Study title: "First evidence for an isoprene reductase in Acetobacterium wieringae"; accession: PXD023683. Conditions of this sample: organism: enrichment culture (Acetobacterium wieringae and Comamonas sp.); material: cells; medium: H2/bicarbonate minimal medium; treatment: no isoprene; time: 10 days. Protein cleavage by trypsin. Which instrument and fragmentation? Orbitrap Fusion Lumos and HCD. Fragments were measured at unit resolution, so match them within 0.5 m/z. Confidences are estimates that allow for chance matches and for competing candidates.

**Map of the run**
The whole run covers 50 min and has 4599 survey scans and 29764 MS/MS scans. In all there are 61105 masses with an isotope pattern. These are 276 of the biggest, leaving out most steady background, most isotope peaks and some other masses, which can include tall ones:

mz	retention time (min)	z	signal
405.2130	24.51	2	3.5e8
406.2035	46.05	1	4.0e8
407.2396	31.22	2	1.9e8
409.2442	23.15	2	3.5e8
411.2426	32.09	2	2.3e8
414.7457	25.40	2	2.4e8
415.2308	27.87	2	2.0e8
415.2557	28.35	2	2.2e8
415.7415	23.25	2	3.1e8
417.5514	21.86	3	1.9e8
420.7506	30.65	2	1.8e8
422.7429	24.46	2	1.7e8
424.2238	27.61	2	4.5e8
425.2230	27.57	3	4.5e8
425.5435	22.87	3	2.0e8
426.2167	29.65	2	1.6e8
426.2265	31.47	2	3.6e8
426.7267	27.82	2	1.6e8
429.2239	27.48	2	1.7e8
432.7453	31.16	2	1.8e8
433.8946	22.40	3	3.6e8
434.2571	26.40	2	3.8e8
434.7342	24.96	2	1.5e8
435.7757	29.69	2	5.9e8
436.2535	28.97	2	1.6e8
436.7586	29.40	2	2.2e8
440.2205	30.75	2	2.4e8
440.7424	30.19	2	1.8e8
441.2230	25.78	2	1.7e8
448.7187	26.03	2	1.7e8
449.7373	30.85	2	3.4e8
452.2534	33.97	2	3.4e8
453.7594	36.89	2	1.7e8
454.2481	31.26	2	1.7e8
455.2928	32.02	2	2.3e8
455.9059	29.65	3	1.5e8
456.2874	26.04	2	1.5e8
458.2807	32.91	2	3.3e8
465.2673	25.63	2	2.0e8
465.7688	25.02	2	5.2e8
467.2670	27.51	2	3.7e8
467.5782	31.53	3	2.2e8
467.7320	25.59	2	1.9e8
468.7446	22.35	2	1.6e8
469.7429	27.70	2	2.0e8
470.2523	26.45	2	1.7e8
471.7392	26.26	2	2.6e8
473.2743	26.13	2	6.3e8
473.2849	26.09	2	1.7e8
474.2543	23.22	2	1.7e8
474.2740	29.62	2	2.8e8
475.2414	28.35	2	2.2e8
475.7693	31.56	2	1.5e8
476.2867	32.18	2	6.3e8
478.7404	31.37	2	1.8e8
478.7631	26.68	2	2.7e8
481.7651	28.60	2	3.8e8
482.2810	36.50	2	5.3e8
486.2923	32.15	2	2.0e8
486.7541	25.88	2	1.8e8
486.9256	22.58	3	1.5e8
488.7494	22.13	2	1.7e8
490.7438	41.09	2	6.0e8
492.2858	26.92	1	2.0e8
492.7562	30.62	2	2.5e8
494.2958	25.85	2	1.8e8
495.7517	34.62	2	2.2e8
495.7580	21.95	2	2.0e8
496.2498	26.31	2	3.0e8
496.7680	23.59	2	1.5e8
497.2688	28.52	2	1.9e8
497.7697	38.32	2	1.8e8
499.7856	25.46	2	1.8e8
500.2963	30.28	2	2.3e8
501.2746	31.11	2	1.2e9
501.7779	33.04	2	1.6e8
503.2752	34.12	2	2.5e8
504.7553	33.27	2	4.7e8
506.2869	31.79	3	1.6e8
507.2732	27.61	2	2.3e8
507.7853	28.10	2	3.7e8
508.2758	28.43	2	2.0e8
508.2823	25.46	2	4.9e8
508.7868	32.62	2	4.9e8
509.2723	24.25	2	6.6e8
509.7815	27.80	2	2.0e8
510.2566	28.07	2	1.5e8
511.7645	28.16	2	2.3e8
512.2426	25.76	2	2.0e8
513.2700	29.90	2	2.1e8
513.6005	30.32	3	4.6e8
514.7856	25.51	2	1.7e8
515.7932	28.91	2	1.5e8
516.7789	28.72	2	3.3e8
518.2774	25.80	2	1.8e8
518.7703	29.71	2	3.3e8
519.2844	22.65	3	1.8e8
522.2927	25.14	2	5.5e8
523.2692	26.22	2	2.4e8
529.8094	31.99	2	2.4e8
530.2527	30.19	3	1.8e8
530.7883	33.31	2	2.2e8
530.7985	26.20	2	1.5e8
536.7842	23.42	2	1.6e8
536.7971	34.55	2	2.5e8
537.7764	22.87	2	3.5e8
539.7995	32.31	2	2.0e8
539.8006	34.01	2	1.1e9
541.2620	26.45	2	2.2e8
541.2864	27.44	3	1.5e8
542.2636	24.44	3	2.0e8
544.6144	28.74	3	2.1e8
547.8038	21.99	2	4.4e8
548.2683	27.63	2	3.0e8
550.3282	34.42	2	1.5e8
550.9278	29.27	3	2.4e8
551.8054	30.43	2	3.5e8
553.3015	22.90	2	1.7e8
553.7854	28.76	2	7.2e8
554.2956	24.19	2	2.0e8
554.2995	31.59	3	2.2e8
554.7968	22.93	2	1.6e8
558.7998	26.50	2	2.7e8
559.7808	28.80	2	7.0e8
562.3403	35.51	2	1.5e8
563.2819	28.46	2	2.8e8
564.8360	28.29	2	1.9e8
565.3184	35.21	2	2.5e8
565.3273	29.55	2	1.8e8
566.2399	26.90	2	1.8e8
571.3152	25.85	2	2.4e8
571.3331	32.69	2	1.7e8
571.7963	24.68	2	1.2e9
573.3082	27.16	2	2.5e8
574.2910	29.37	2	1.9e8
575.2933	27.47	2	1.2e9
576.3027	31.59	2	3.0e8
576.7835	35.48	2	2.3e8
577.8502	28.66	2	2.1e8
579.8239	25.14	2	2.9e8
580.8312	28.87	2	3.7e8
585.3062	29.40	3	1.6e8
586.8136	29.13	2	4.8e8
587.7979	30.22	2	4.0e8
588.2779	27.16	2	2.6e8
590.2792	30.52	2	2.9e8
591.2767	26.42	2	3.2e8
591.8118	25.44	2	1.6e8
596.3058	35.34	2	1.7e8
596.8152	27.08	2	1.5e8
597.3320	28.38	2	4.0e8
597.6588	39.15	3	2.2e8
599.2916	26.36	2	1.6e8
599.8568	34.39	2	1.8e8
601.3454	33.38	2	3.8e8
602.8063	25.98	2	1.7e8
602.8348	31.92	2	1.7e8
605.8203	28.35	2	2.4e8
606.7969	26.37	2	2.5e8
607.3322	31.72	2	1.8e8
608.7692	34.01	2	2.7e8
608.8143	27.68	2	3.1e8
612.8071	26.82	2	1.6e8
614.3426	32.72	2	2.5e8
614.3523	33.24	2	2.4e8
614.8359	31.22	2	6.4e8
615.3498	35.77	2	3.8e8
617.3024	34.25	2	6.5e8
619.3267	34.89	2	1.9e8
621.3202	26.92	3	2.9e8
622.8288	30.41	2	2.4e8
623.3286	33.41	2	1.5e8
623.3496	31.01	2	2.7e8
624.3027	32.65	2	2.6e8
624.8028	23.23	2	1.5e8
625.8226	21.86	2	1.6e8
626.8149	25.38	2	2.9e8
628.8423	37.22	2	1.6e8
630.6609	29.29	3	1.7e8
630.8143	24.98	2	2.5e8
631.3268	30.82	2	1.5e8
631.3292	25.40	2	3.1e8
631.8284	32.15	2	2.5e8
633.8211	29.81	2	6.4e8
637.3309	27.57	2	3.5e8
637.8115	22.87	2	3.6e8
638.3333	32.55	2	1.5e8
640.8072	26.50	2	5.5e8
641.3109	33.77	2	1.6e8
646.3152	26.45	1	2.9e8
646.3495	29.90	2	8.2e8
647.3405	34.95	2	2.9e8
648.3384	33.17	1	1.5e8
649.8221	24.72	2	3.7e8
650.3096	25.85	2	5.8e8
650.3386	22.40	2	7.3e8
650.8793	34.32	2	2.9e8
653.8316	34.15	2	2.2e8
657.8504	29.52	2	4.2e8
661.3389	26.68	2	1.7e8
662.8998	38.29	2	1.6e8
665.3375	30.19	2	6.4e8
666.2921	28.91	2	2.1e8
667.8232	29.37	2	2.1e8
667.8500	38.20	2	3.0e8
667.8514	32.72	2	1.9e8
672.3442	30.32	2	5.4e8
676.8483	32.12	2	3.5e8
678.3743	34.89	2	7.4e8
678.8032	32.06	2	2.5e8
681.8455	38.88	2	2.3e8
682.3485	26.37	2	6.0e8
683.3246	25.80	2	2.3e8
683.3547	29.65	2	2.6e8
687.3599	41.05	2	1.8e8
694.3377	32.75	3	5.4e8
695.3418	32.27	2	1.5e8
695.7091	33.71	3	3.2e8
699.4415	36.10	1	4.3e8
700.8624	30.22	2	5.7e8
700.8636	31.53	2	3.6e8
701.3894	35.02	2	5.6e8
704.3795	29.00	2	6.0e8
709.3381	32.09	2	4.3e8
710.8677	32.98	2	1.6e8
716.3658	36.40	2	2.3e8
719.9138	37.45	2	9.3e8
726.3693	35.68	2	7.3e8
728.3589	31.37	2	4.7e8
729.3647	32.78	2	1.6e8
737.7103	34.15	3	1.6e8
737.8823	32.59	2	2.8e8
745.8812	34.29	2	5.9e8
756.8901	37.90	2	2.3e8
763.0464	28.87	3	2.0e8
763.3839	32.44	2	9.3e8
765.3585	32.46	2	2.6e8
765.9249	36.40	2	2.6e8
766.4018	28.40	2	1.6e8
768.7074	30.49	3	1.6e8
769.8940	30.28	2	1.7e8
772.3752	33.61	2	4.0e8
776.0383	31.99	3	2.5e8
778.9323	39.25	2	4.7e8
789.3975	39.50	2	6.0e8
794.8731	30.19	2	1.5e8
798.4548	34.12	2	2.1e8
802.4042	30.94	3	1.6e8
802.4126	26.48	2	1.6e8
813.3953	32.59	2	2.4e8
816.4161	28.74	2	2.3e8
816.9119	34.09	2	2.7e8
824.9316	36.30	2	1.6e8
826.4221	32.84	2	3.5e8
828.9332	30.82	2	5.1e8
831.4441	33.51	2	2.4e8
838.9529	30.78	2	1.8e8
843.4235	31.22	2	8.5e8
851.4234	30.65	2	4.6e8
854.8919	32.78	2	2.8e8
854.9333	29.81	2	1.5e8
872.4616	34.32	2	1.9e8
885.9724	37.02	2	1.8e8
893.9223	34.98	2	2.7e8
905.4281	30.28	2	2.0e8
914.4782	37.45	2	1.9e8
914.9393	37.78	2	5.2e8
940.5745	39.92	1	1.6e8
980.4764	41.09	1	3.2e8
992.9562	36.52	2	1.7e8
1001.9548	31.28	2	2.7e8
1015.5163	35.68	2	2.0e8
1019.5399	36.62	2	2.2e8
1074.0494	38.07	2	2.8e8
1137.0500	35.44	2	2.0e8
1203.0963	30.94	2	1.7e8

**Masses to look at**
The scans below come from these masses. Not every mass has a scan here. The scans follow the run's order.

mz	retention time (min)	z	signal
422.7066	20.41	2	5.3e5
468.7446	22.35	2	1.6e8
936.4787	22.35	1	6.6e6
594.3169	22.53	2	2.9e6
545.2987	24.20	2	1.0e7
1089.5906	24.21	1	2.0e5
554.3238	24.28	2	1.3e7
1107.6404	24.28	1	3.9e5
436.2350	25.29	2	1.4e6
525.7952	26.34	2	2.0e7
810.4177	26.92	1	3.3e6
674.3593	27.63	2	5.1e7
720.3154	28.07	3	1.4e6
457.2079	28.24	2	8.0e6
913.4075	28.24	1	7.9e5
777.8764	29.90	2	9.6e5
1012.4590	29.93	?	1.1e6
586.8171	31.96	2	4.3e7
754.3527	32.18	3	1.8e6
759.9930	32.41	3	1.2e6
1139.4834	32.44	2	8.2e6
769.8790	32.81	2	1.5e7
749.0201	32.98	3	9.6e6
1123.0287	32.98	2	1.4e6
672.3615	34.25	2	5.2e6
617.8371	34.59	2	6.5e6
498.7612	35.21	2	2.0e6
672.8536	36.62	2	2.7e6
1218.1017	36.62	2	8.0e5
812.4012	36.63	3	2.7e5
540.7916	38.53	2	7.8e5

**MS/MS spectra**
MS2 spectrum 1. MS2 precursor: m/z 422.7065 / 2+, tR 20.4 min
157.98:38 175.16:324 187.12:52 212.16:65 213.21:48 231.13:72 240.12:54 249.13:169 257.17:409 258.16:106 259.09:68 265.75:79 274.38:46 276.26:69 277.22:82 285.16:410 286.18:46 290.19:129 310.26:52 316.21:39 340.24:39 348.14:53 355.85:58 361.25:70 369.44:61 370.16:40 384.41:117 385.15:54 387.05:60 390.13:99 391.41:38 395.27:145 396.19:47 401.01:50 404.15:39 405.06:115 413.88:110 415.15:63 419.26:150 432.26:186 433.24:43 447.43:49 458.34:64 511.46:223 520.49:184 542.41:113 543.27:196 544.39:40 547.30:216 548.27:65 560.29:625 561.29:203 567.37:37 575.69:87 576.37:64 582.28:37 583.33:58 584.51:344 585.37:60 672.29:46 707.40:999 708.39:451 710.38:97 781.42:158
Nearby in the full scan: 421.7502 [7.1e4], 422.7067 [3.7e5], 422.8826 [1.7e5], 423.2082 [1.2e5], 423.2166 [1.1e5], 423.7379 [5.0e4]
Interpreted peaks:
175.16	y1 +R
290.19	y2 +D
361.25	y3 +A
432.26	y4 +A
560.29	y5 +Q
707.40	y6 +F
285.16	b2 +HF
543.27	y5-NH3
395.27	b3-H2O
257.17	a2
385.15	a3
413.88	precursor-H2O^2
433.24	y4+i
544.39	y5-NH3+i
561.29	y5+i
708.39	y6+i
Proposed sequence: HFQAADR
Posterior probability: 0.55
Alternatives: FHQAADR [0.45]

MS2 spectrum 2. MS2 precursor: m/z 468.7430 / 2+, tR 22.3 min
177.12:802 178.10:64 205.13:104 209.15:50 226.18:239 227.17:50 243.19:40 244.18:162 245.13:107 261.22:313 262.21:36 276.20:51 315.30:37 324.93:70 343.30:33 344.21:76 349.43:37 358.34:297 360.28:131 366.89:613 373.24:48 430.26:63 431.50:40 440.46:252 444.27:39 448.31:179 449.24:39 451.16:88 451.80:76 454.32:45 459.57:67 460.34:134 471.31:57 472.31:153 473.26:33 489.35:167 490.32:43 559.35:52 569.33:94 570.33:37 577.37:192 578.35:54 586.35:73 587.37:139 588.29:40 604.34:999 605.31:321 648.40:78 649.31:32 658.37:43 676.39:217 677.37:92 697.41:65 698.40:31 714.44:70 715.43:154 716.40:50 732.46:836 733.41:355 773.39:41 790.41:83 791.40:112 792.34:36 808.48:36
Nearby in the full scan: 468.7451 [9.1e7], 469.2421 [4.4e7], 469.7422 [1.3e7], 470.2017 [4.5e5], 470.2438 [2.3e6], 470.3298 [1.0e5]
Interpreted peaks:
261.22	y2 +NK
360.28	y3 +V
489.35	y4 +E
604.34	y5 +D
732.46	y6 +K
366.89	y6^2
440.46	y7^2 +F
205.13	b2 +GF
448.31	b4 +KD
577.37	b5 +E
676.39	b6 +V
790.41	b7 +N
243.19	y2-H2O
244.18	y2-NH3
343.30	y3-NH3
471.31	y4-H2O
472.31	y4-NH3
586.35	y5-H2O
587.37	y5-NH3
714.44	y6-H2O
715.43	y6-NH3
315.30	b3-H2O
430.26	b4-H2O
559.35	b5-H2O
658.37	b6-H2O
773.39	b7-NH3
177.12	a2
648.40	a6
449.24	b4+i
473.26	y4-NH3+i
490.32	y4+i
578.35	b5+i
588.29	y5-NH3+i
605.31	y5+i
677.37	b6+i
716.40	y6-NH3+i
733.41	y6+i
Proposed sequence: GFKDEVNK
Posterior probability: 0.99

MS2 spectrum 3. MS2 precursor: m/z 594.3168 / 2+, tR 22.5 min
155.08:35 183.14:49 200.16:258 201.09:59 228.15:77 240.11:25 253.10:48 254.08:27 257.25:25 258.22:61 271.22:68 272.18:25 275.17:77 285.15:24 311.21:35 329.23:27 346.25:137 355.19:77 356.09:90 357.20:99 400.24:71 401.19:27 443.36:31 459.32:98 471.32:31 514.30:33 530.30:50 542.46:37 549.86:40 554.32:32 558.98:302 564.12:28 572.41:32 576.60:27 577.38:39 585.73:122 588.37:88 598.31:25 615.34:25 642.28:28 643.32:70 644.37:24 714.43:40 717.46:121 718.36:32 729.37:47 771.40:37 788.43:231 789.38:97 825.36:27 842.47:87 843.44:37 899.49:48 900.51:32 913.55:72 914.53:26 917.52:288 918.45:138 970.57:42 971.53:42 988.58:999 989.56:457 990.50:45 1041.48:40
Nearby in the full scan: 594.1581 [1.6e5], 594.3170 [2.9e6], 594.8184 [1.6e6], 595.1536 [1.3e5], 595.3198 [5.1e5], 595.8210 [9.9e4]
Interpreted peaks:
275.17	y2 +QK
346.25	y3 +A
459.32	y4 +L
588.37	y5 +E
717.46	y6 +E
788.43	y7 +A
917.52	y8 +E
988.58	y9 +A
558.98	y10^2 +K
200.16	b2 +AK
271.22	b3 +A
400.24	b4 +E
471.32	b5 +A
729.37	b7 +EE
842.47	b8 +L
913.55	b9 +A
1041.48	b10 +Q
257.25	y2-H2O
258.22	y2-NH3
329.23	y3-NH3
771.40	y7-NH3
899.49	y8-H2O
970.57	y9-H2O
183.14	b2-NH3
253.10	b3-H2O
825.36	b8-NH3
401.19	b4+i
718.36	y6+i
789.38	y7+i
843.44	b8+i
914.53	b9+i
918.45	y8+i
989.56	y9+i
Proposed sequence: AKAEAEELAQK
Posterior probability: 0.99

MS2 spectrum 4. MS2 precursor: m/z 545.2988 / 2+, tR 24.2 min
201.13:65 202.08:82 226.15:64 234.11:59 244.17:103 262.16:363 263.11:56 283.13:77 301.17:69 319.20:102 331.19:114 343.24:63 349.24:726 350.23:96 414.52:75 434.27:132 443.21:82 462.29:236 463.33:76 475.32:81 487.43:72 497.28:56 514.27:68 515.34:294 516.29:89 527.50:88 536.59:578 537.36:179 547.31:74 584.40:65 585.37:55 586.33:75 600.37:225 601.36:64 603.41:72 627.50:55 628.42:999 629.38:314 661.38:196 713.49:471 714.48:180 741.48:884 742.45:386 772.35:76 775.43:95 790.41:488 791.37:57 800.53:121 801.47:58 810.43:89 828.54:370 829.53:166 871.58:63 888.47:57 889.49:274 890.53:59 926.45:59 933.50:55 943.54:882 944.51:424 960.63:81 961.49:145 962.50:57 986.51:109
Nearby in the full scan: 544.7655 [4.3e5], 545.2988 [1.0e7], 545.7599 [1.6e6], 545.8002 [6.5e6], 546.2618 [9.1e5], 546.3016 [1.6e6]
Interpreted peaks:
262.16	y2 +DK
349.24	y3 +S
462.29	y4 +I
933.50	y9
343.24	b3 +RGE
515.34	b5 +AT
628.42	b6 +I
741.48	b7 +I
828.54	b8 +S
943.54	b9 +D
244.17	y2-H2O
331.19	y3-H2O
497.28	b5-H2O
810.43	b8-H2O
926.45	b9-NH3
600.37	a6
800.53	a8
536.59	precursor-H2O^2
350.23	y3+i
463.33	y4+i
516.29	b5+i
629.38	b6+i
742.45	b7+i
829.53	b8+i
944.51	b9+i
Proposed sequence: RGEATIISDK
Posterior probability: 0.99

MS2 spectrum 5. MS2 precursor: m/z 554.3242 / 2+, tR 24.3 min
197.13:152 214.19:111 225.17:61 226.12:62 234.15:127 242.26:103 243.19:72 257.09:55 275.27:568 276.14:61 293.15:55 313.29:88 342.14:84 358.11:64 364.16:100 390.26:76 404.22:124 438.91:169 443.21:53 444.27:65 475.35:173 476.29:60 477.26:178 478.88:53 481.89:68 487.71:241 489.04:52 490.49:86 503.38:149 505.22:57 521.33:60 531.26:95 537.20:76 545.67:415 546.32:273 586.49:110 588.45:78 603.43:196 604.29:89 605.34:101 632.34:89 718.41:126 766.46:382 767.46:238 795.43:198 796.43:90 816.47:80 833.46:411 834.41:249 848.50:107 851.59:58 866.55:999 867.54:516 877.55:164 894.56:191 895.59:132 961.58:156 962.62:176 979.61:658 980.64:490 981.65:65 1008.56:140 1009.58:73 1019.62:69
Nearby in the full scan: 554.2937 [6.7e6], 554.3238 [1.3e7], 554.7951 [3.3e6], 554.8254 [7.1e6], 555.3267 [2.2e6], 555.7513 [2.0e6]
Interpreted peaks:
275.27	y2 +KK
390.26	y3 +D
503.38	y4 +I
632.34	y5 +E
795.43	y6 +Y
866.55	y7 +A
979.61	y8 +L
490.49	y8^2
242.26	b2 +KL
313.29	b3 +A
476.29	b4 +Y
605.34	b5 +E
718.41	b6 +I
833.46	b7 +D
961.58	b8 +K
848.50	y7-H2O
962.62	y8-NH3
225.17	b2-NH3
588.45	b5-NH3
816.47	b7-NH3
214.19	a2
545.67	precursor-H2O^2
796.43	y6+i
834.41	b7+i
867.54	y7+i
980.64	y8+i
Proposed sequence: KLAYEIDKK
Posterior probability: 0.99

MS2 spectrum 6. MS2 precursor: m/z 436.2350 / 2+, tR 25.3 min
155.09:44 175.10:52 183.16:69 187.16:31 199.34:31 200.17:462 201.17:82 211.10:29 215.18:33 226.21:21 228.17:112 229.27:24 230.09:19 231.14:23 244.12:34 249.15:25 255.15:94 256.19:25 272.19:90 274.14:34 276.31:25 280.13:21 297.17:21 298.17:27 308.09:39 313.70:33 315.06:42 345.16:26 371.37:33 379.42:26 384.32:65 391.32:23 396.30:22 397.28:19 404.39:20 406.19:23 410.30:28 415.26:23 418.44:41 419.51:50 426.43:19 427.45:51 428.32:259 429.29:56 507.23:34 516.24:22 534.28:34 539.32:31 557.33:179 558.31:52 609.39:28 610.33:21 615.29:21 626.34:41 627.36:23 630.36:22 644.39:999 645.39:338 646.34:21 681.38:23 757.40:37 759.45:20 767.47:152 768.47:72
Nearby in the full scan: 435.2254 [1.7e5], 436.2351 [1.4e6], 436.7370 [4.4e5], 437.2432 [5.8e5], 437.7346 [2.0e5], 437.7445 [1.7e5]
Interpreted peaks:
175.10	y1 +R
272.19	y2 +P
371.37	y3 +V
428.32	y4 +G
557.33	y5 +E
644.39	y6 +S
757.40	y7 +L
228.17	b2 +NL
255.15	y2-NH3
539.32	y5-H2O
626.34	y6-H2O
211.10	b2-NH3
297.17	b3-H2O
298.17	b3-NH3
200.17	a2
429.29	y4+i
558.31	y5+i
645.39	y6+i
Proposed sequence: NLSEGVPR
Posterior probability: 0.99

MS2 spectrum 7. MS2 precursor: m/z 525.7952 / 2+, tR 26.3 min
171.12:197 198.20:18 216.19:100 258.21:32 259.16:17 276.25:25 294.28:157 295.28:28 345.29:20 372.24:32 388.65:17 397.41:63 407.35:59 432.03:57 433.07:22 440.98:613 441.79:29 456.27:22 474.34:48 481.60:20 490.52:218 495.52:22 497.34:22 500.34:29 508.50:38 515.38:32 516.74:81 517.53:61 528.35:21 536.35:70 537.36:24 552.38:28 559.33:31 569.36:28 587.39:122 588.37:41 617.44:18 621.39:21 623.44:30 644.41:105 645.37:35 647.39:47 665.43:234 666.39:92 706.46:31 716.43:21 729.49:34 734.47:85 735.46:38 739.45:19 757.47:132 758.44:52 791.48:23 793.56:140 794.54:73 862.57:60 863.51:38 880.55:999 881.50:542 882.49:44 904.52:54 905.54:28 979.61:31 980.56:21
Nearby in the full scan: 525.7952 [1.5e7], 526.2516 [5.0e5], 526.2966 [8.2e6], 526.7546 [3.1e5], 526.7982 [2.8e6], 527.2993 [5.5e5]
Interpreted peaks:
294.28	y2 +FK
407.35	y3 +I
536.35	y4 +E
665.43	y5 +E
793.56	y6 +K
880.55	y7 +S
440.98	y7^2
979.61	y8 +V
490.52	y8^2
171.12	b2 +AV
258.21	b3 +S
515.38	b5 +KE
644.41	b6 +E
757.47	b7 +I
904.52	b8 +F
276.25	y2-H2O
647.39	y5-H2O
862.57	y7-H2O
497.34	b5-H2O
739.45	b7-H2O
729.49	a7
516.74	precursor-H2O^2
537.36	y4+i
645.37	b6+i
666.39	y5+i
758.44	b7+i
794.54	y6+i
881.50	y7+i
905.54	b8+i
980.56	y8+i
Proposed sequence: AVSKEEIFK
Posterior probability: 0.99

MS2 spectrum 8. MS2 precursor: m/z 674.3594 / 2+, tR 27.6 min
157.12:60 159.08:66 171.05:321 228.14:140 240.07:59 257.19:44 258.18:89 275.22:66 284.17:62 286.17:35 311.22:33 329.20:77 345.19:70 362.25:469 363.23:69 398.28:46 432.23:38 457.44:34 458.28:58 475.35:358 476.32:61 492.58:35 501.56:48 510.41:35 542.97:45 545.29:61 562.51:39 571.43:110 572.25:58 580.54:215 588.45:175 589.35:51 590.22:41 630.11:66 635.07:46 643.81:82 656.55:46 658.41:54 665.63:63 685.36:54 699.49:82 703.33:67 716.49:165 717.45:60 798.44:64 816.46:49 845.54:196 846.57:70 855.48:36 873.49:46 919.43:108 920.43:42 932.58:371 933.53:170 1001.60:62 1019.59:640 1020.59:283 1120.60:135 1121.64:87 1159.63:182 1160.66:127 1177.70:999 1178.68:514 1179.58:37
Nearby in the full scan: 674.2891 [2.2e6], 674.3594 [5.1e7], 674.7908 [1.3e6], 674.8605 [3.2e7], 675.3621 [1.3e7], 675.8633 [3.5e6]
Interpreted peaks:
275.22	y2 +QK
362.25	y3 +S
475.35	y4 +L
588.45	y5 +I
716.49	y6 +Q
845.54	y7 +E
932.58	y8 +S
1019.59	y9 +S
510.41	y9^2
1120.60	y10 +T
1177.70	y11 +G
171.05	b2 +AV
228.14	b3 +G
329.20	b4 +T
873.49	b9
257.19	y2-H2O
258.18	y2-NH3
345.19	y3-NH3
571.43	y5-NH3
699.49	y6-NH3
1001.60	y9-H2O
1159.63	y11-H2O
580.54	y11-H2O^2
311.22	b4-H2O
398.28	b5-H2O
855.48	b9-H2O
363.23	y3+i
476.32	y4+i
717.45	y6+i
846.57	y7+i
933.53	y8+i
1020.59	y9+i
1121.64	y10+i
1178.68	y11+i
Proposed sequence: AVGTSSEQILSQK
Posterior probability: 0.99

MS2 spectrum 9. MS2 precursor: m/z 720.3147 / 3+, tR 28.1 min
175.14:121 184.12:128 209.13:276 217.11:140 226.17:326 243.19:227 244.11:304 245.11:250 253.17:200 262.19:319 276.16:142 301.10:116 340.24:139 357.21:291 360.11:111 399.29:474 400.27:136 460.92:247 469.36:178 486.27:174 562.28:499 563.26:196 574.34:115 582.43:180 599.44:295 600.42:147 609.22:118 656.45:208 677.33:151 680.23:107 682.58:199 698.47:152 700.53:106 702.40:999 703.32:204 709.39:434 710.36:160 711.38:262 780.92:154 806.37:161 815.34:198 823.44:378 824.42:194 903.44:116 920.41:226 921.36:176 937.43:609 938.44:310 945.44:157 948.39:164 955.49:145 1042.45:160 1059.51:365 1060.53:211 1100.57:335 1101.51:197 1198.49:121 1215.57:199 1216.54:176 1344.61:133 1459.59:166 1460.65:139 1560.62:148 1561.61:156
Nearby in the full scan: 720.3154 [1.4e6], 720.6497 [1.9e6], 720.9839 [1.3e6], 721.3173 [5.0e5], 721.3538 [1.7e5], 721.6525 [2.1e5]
Interpreted peaks:
262.19	y2 +DK
399.29	y3 +H
562.28	y4 +Y
709.39	y5 +F
823.44	y6 +N
937.43	y7 +N
1100.57	y8 +Y
1215.57	y9 +D
1344.61	y10 +E
1459.59	y11 +D
1560.62	y12 +T
780.92	y12^2
243.19	b2 +NK
357.21	b3 +N
486.27	b4 +E
700.53	b6 +LT
815.34	b7 +D
1059.51	b9 +ED
806.37	y6-NH3
920.41	y7-NH3
1198.49	y9-NH3
226.17	b2-NH3
340.24	b3-NH3
582.43	b5-NH3
1042.45	b9-NH3
244.11	b4^2 or y2-H2O
599.44	b5 or y9-H2O^2
400.27	y3+i
563.26	y4+i
710.36	y5+i
824.42	y6+i
938.44	y7+i
1060.53	b9+i
1101.51	y8+i
1216.54	y9+i
1460.65	y11+i
1561.61	y12+i
Proposed sequence: NKNELTDEDYNNFYHDK
Posterior probability: 0.99

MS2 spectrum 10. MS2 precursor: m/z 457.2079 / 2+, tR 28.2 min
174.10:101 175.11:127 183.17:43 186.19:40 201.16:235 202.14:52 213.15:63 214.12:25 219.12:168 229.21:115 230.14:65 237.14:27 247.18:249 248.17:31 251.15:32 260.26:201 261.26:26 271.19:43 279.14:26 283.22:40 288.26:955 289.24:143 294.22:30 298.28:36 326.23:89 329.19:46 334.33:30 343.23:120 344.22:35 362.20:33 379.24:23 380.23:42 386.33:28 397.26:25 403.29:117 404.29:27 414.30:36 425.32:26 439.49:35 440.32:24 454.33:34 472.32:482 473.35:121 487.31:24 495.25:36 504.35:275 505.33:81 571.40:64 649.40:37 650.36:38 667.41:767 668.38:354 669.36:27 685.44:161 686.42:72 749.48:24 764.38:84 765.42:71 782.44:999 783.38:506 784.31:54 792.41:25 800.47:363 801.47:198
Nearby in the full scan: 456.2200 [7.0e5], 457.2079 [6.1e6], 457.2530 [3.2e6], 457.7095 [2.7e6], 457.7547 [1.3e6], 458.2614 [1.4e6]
Interpreted peaks:
175.11	y1 +R
288.26	y2 +I
403.29	y3 +D
504.35	y4 +T
667.41	y5 +Y
782.44	y6 +D
247.18	b2 +MD
271.19	y2-NH3
386.33	y3-NH3
487.31	y4-NH3
649.40	y5-H2O
650.36	y5-NH3
764.38	y6-H2O
229.21	b2-H2O
219.12	a2
404.29	y3+i
505.33	y4+i
668.38	y5+i
783.38	y6+i
Proposed sequence: MDYTDIR
Posterior probability: 0.99

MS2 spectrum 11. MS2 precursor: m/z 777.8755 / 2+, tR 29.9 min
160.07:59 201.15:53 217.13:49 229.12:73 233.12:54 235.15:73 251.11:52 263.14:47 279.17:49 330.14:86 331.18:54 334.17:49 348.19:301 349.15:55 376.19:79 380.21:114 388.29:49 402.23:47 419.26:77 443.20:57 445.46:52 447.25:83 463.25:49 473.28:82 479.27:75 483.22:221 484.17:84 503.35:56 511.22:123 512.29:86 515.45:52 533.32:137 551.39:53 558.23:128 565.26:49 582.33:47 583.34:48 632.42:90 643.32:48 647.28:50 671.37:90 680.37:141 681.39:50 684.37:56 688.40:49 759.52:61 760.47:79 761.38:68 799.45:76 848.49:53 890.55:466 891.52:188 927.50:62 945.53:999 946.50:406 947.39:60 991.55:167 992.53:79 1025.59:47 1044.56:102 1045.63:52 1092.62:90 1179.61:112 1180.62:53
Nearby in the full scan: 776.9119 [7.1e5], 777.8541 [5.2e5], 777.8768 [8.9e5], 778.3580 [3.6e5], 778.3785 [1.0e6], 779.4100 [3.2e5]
Interpreted peaks:
419.26	y4
533.32	y6 +GG
680.37	y7 +F
890.55	y9 +PI
991.55	y10 +T
1092.62	y11 +T
1179.61	y12 +S
229.12	b2 +VE
376.19	b3 +M(+15.99)
463.25	b4 +S
330.14	y3-H2O
402.23	y4-NH3
647.28	b6-H2O
201.15	a2
348.19	y3 or a3
681.39	y7+i
891.52	y9+i
992.53	y10+i
1180.62	y12+i
Proposed sequence: VEM(+15.99)STTPIFGGASNK
Posterior probability: 0.99

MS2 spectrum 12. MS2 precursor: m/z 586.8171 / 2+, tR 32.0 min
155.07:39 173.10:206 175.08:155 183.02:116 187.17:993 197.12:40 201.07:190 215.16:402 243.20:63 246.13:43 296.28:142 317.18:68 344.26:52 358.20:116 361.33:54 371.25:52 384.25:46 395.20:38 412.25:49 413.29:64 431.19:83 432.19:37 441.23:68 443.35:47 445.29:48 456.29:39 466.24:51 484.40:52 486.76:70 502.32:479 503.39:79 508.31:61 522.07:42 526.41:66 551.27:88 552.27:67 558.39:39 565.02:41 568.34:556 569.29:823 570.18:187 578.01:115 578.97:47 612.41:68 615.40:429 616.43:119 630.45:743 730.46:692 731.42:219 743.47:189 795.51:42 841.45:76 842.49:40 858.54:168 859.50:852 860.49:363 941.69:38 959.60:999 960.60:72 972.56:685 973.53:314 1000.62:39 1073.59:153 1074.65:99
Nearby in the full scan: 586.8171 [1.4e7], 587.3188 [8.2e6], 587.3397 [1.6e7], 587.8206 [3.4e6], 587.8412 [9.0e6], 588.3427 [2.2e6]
Interpreted peaks:
175.08	y1 +R
246.13	y2 +A
317.18	y3 +A
445.29	y4 +Q
502.32	y5 +G
615.40	y6 +L
730.46	y7 +D
859.50	y8 +E
972.56	y9 +L
486.76	y9^2
1073.59	y10 +T
201.07	b2 +VT
443.35	b4 +LE
558.39	b5 +D
841.45	y8-H2O
183.02	b2-H2O
296.28	b3-H2O
173.10	a2
578.01	precursor-H2O^2
503.39	y5+i
616.43	y6+i
731.42	y7+i
860.49	y8+i
973.53	y9+i
1074.65	y10+i
Proposed sequence: VTLEDLGQAAR
Posterior probability: 0.99

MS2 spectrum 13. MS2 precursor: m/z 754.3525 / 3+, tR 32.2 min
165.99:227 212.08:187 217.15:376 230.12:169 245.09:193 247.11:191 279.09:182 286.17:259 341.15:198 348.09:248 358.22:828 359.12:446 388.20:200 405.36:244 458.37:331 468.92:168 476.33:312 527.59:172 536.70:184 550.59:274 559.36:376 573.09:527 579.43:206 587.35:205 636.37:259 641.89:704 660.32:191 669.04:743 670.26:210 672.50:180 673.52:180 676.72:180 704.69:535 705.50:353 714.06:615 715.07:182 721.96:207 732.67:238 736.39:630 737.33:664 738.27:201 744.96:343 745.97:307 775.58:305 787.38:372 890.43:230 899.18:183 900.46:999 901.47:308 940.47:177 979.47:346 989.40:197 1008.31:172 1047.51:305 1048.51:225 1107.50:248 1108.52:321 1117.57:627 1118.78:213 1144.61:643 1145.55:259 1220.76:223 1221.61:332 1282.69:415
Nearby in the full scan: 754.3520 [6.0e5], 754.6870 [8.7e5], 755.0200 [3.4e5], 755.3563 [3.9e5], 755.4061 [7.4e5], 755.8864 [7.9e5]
Interpreted peaks:
358.22	y3 +PNK
636.37	y5 +YD
737.33	y6 +T
900.46	y7 +Y
1047.51	y8 +F
1144.61	y9 +P
573.09	y9^2
673.52	y11^2 +SN
1008.31	y17^2
247.11	b2 +VM(+15.99)
348.09	b3 +T
476.33	b4 +K
1117.57	b10
559.36	b10^2
341.15	y3-NH3
672.50	b12-H2O^2 or y17^3
738.27	y6+i
901.47	y7+i
1048.51	y8+i
1145.55	y9+i
Proposed sequence: VM(+15.99)TKPIDDSNPFYTYDPNK
Posterior probability: 0.99

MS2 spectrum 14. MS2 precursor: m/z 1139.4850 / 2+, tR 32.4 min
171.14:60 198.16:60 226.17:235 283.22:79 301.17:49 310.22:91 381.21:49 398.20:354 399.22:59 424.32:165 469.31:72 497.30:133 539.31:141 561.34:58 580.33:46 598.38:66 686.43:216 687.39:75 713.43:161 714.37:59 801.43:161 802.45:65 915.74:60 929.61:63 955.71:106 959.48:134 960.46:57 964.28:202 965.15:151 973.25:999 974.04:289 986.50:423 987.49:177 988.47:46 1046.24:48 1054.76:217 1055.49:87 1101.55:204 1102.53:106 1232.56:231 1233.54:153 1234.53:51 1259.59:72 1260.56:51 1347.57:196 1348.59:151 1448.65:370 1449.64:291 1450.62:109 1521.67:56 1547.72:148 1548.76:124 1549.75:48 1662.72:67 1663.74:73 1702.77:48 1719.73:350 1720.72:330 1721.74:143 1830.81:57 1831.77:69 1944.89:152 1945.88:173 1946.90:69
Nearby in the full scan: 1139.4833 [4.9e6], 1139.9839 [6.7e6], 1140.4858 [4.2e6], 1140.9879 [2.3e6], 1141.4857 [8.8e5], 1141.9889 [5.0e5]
Interpreted peaks:
310.22	y2 +YK
424.32	y3 +N
539.31	y4 +D
686.43	y5 +F
801.43	y6 +D
929.61	y7 +Q
986.50	y8 +G
1101.55	y9 +D
1232.56	y10 +M
1347.57	y11 +D
1448.65	y12 +T
1547.72	y13 +V
1662.72	y14 +D
1719.73	y15 +G
1944.89	y17 +PQ
973.25	y17^2
1054.76	y18^2 +Y
171.14	b2 +VA
1702.77	y15-NH3
1830.81	y16-NH3
598.38	b6-H2O
713.43	b7-H2O
687.39	y5+i
987.49	y8+i
1102.53	y9+i
1233.54	y10+i
1348.59	y11+i
1449.64	y12+i
1548.76	y13+i
1663.74	y14+i
1720.72	y15+i
1831.77	y16-NH3+i
1945.88	y17+i
Proposed sequence: VAYPQGDVTDMDGQDFDNYK
Posterior probability: 0.99

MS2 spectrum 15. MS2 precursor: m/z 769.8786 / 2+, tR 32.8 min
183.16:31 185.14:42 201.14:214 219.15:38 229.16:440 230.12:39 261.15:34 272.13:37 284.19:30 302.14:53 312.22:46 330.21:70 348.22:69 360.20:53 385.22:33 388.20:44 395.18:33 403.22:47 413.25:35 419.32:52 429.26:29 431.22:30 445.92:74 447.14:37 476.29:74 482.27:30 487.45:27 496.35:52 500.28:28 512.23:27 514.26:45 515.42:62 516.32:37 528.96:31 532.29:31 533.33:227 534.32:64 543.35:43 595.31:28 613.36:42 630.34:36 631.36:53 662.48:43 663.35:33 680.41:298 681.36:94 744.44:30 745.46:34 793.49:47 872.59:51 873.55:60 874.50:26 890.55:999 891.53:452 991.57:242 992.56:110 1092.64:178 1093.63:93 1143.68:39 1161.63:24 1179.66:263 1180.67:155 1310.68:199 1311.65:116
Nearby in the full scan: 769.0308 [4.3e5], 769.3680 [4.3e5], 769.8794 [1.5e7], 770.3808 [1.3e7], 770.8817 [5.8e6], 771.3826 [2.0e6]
Against scan 11, this peptide measures about 15.99 Da lighter. The peaks in common include that scan's b2, y6, y7, y9, y10, y11 and y12. Shifted by that mass: that scan's b3 to 360.20.
Interpreted peaks:
261.15	y2 +NK
348.22	y3 +S
476.29	y5 +GA
533.33	y6 +G
680.41	y7 +F
793.49	y8 +I
890.55	y9 +P
445.92	y9^2
991.57	y10 +T
496.35	y10^2
1092.64	y11 +T
1179.66	y12 +S
1310.68	y13 +M
229.16	b2 +VE
360.20	b3 +M
330.21	y3-H2O
872.59	y9-H2O
873.55	y9-NH3
1161.63	y12-H2O
429.26	b4-H2O
631.36	b6-H2O
201.14	a2
534.32	y6+i
681.36	y7+i
874.50	y9-NH3+i
891.53	y9+i
992.56	y10+i
1093.63	y11+i
1180.67	y12+i
1311.65	y13+i
Proposed sequence: VEMSTTPIFGGASNK
Posterior probability: 0.99

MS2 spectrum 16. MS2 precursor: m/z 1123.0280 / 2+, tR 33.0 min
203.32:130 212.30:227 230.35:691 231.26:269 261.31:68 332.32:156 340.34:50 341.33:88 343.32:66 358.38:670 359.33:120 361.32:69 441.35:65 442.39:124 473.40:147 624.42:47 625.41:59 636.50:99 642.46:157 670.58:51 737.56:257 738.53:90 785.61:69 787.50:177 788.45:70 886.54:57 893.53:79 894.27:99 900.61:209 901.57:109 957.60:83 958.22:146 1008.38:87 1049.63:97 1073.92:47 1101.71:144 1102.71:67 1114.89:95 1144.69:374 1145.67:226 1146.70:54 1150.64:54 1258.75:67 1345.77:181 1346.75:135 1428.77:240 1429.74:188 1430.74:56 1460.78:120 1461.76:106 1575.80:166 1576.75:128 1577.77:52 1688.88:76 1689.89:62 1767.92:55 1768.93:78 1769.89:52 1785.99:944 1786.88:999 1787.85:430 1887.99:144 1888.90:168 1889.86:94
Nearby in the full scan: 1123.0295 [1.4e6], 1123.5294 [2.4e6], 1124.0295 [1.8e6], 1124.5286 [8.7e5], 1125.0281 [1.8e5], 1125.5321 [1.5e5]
Against scan 13, this peptide measures about 15.99 Da lighter. Shared peaks include scan 13's y3, y5, y6, y9 and y17^2. Moved by the same mass: that scan's b2 to 231.26, b3 to 332.32, b10 to 1101.71.
Interpreted peaks:
261.31	y2 +NK
358.38	y3 +P
473.40	y4 +D
636.50	y5 +Y
737.56	y6 +T
1144.69	y9 +PFY
1258.75	y10 +N
1460.78	y12 +DS
1575.80	y13 +D
1688.88	y14 +I
1785.99	y15 +P
893.53	y15^2
957.60	y16^2 +K
1008.38	y17^2 +T
1073.92	y18^2 +M
231.26	b2 +VM
332.32	b3 +T
670.58	b6 +KPI
785.61	b7 +D
1101.71	b10 +DSN
1887.99	b16
340.34	y3-H2O
341.33	y3-NH3
1767.92	y15-H2O
1768.93	y15-NH3
442.39	b4-H2O
203.32	a2
642.46	a6
900.61	y7 or b8
1345.77	y11 or b12
359.33	y3+i
738.53	y6+i
1102.71	b10+i
1145.67	y9+i
1461.76	y12+i
1576.75	y13+i
1689.89	y14+i
1769.89	y15-NH3+i
1786.88	y15+i
1888.90	b16+i
Proposed sequence: VMTKPIDDSNPFYTYDPNK
Posterior probability: 0.99

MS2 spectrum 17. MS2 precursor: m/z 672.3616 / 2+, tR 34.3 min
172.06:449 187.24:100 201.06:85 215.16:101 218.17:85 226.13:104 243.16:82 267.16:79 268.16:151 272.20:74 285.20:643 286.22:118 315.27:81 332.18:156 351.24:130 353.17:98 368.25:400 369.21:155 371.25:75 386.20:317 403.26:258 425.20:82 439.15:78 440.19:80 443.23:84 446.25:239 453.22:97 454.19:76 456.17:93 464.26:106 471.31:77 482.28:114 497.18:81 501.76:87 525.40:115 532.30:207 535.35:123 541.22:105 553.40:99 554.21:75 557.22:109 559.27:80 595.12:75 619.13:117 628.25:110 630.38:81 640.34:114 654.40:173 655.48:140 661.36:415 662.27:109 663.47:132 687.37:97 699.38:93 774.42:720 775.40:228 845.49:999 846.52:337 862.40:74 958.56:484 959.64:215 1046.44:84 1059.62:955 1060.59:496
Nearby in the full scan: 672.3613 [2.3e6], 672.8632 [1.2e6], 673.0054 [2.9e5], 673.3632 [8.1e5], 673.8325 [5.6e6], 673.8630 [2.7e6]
Interpreted peaks:
218.17	y2 +AK
332.18	y3 +N
403.26	y4 +A
532.30	y5 +E
661.36	y6 +E
774.42	y7 +L
845.49	y8 +A
958.56	y9 +L
1059.62	y10 +T
172.06	b2 +NG
285.20	b3 +L
386.20	b4 +T
267.16	b3-H2O
268.16	b3-NH3
368.25	b4-H2O
482.28	b5-NH3
553.40	b6-NH3
471.31	a5
663.47	precursor-H2O^2
662.27	y6+i
775.40	y7+i
846.52	y8+i
959.64	y9+i
1060.59	y10+i
Proposed sequence: NGLTLALEEANAK
Posterior probability: 0.99

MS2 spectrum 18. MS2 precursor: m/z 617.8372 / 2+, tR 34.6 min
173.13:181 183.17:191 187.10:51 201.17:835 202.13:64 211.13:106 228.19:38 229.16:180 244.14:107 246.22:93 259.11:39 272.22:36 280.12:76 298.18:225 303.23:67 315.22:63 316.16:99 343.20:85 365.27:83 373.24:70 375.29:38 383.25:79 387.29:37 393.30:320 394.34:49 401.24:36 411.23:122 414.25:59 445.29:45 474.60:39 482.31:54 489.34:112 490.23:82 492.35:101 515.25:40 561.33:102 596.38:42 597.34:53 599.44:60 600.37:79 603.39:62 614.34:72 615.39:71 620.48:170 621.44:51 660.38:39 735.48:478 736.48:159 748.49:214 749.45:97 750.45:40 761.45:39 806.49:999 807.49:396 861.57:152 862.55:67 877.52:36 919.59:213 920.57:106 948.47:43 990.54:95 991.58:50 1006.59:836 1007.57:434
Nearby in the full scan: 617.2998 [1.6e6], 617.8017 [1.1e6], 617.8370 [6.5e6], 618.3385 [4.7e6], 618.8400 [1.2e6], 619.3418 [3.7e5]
Interpreted peaks:
246.22	y2 +VK
393.30	y3 +F
492.35	y4 +V
620.48	y5 +Q
735.48	y6 +D
806.49	y7 +A
919.59	y8 +L
1006.59	y9 +S
229.16	b2 +EV
316.16	b3 +S
615.39	b6 +LAD
228.19	y2-H2O
375.29	y3-H2O
603.39	y5-NH3
211.13	b2-H2O
298.18	b3-H2O
411.23	b4-H2O
482.31	b5-H2O
597.34	b6-H2O
201.17	a2
401.24	a4
394.34	y3+i
621.44	y5+i
736.48	y6+i
807.49	y7+i
920.57	y8+i
1007.57	y9+i
Proposed sequence: EVSLADQVFVK
Posterior probability: 0.99

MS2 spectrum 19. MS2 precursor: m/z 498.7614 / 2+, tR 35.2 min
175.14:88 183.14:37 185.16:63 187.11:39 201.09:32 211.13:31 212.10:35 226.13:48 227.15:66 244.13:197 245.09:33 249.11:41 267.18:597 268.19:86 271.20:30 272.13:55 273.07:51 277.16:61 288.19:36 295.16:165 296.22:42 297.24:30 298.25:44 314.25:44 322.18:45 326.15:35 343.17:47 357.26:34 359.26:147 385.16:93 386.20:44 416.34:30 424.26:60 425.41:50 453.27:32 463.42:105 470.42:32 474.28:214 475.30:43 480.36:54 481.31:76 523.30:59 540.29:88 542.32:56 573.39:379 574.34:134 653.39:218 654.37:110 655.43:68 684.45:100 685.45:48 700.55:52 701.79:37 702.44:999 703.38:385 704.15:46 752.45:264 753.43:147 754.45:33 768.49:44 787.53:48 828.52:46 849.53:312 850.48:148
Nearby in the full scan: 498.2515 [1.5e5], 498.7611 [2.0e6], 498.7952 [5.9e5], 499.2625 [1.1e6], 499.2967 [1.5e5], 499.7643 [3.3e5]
Interpreted peaks:
175.14	y1 +R
288.19	y2 +L
359.26	y3 +A
474.28	y4 +D
573.39	y5 +V
702.44	y6 +E
849.53	y7 +F
295.16	b2 +FF
424.26	b3 +E
523.30	b4 +V
271.20	y2-NH3
684.45	y6-H2O
277.16	b2-H2O
267.18	a2
475.30	y4+i
574.34	y5+i
703.38	y6+i
850.48	y7+i
Proposed sequence: FFEVDALR
Posterior probability: 0.99

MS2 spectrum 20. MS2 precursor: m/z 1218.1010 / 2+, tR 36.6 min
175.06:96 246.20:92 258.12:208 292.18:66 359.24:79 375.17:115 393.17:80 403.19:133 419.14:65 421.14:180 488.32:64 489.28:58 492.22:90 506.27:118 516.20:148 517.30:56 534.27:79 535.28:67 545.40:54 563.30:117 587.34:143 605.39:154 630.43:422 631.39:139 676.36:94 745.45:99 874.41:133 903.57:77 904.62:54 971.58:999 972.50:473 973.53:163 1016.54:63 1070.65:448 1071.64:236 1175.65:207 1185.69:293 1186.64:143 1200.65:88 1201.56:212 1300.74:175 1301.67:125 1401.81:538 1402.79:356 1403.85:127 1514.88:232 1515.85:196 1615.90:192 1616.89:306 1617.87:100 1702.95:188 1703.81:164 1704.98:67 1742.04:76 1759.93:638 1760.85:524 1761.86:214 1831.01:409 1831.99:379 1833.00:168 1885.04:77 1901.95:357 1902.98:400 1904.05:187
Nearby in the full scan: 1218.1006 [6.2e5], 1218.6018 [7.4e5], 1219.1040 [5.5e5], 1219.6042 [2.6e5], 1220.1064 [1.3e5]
Interpreted peaks:
175.06	y1 +R
246.20	y2 +A
359.24	y3 +I
630.43	y6 +SLA
745.45	y7 +D
874.41	y8 +E
971.58	y9 +P
1070.65	y10 +V
1185.69	y11 +D
1300.74	y12 +D
1401.81	y13 +T
1514.88	y14 +I
1615.90	y15 +T
1702.95	y16 +S
1759.93	y17 +G
1831.01	y18 +A
1901.95	y19 +A
258.12	b3 +EGA
421.14	b4 +Y
534.27	b5 +I
605.39	b6 +A
676.36	b7 +A
1742.04	y17-H2O
1885.04	y19-NH3
403.19	b4-H2O
516.20	b5-H2O
587.34	b6-H2O
903.57	b10-H2O
1016.54	b11-H2O
393.17	a4
506.27	a5
631.39	y6+i
904.62	b10-H2O+i
972.50	y9+i
1071.64	y10+i
1186.64	y11+i
1301.67	y12+i
1402.79	y13+i
1515.85	y14+i
1703.81	y16+i
1760.85	y17+i
1831.99	y18+i
1902.98	y19+i
Proposed sequence: EGAYIAAGSTITDDVPEDSLAIAR
Posterior probability: 0.99

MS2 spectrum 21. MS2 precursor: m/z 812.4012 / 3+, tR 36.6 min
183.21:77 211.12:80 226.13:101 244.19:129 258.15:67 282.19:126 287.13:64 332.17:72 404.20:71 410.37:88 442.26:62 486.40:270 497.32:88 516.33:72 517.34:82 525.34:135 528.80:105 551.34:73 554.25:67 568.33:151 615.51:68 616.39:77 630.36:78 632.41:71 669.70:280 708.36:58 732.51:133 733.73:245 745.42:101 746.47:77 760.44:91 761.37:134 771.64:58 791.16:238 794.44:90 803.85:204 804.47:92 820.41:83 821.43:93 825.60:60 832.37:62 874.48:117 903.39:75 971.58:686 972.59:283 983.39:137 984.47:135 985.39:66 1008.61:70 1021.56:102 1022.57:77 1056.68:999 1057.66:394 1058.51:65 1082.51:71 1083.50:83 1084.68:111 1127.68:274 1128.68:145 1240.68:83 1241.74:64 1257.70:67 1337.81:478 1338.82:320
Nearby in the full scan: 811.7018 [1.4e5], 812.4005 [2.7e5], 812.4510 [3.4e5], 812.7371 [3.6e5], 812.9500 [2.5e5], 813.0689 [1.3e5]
Same neutral mass as scan 20, in a different charge state and at about the same time. Shared peaks include scan 20's b3, y6, y7, y8 and y9.
Interpreted peaks:
630.36	y6
745.42	y7 +D
874.48	y8 +E
971.58	y9 +P
486.40	y9^2
258.15	b3 +EGA
820.41	b9
568.33	b12^2 +TIT
525.34	y5-H2O
516.33	b5-H2O
972.59	y9+i
Proposed sequence: EGAYIAAGSTITDDVPEDSLAIAR
Posterior probability: 0.90

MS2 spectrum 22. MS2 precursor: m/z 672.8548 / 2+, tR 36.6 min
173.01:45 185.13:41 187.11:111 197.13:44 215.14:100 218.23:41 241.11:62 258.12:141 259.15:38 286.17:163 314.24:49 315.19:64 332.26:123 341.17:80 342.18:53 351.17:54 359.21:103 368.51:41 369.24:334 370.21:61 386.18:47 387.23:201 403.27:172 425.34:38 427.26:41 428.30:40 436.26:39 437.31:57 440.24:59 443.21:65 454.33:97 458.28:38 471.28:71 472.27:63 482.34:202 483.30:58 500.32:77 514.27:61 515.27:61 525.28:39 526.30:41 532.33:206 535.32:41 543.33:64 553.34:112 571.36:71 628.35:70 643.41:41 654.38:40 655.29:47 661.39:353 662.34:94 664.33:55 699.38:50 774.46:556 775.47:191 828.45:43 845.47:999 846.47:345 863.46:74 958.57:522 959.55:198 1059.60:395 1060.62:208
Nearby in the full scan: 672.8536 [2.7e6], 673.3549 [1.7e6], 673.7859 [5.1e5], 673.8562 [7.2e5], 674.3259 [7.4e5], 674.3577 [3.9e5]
Against scan 17, the neutral mass is about 0.99 Da heavier. Shared peaks include that scan's y3, y4, y5, y6, y7, y8, y9 and y10.
Interpreted peaks:
218.23	y2 +AK
332.26	y3 +N
403.27	y4 +A
532.33	y5 +E
661.39	y6 +E
774.46	y7 +L
845.47	y8 +A
958.57	y9 +L
1059.60	y10 +T
173.01	b2 +N(+0.98)G
286.17	b3 +L
387.23	b4 +T
500.32	b5 +L
571.36	b6 +A
314.24	y3-H2O
315.19	y3-NH3
386.18	y4-NH3
514.27	y5-H2O
515.27	y5-NH3
643.41	y6-H2O
828.45	y8-NH3
369.24	b4-H2O
482.34	b5-H2O
553.34	b6-H2O
258.12	a3
359.21	a4
543.33	a6
662.34	y6+i
775.47	y7+i
846.47	y8+i
959.55	y9+i
1060.62	y10+i
Proposed sequence: N(+0.98)GLTLALEEANAK
Posterior probability: 0.98

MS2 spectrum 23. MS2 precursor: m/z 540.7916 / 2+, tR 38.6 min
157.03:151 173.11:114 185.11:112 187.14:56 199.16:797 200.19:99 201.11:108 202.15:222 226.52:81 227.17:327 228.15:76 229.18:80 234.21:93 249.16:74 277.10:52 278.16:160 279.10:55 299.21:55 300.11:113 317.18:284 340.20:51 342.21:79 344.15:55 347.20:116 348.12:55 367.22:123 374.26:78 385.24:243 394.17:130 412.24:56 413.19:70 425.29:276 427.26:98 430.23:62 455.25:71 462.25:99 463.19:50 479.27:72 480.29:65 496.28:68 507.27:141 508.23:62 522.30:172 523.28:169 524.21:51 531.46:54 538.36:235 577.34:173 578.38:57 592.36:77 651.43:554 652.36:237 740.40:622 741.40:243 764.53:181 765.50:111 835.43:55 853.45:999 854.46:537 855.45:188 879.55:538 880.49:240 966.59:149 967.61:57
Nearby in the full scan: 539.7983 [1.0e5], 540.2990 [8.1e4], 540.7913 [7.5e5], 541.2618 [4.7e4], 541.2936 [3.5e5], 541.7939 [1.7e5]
Interpreted peaks:
278.16	y2 +MK
425.29	y3 +F
538.36	y4 +L
651.43	y5 +L
764.53	y6 +I
879.55	y7 +D
202.15	b2 +SN
317.18	b3 +D
430.23	b4 +I
185.11	b2-NH3
299.21	b3-H2O
300.11	b3-NH3
412.24	b4-H2O
413.19	b4-NH3
652.36	y5+i
765.50	y6+i
880.49	y7+i
Proposed sequence: SNDILLFMK
Posterior probability: 0.95

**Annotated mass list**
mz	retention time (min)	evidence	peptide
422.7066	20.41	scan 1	HFQAADR (uncertain)
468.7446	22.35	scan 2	GFKDEVNK
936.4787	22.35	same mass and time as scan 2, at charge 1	GFKDEVNK
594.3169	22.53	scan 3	AKAEAEELAQK
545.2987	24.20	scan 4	RGEATIISDK
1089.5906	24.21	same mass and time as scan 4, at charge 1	RGEATIISDK
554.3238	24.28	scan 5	KLAYEIDKK
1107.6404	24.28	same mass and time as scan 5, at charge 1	KLAYEIDKK
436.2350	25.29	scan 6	NLSEGVPR
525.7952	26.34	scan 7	AVSKEEIFK
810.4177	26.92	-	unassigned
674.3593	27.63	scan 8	AVGTSSEQILSQK
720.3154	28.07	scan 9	NKNELTDEDYNNFYHDK
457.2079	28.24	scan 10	MDYTDIR
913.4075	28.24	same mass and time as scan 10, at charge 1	MDYTDIR
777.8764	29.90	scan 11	VEM(+15.99)STTPIFGGASNK
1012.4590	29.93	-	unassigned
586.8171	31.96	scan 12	VTLEDLGQAAR
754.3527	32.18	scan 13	VM(+15.99)TKPIDDSNPFYTYDPNK
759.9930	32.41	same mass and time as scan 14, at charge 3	VAYPQGDVTDMDGQDFDNYK
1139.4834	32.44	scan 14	VAYPQGDVTDMDGQDFDNYK
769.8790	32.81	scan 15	VEMSTTPIFGGASNK
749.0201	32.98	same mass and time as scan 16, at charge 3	VMTKPIDDSNPFYTYDPNK
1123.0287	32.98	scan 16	VMTKPIDDSNPFYTYDPNK
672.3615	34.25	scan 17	NGLTLALEEANAK
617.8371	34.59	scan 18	EVSLADQVFVK
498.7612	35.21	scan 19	FFEVDALR
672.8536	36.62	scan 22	N(+0.98)GLTLALEEANAK
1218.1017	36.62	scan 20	EGAYIAAGSTITDDVPEDSLAIAR
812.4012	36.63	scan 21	EGAYIAAGSTITDDVPEDSLAIAR
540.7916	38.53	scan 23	SNDILLFMK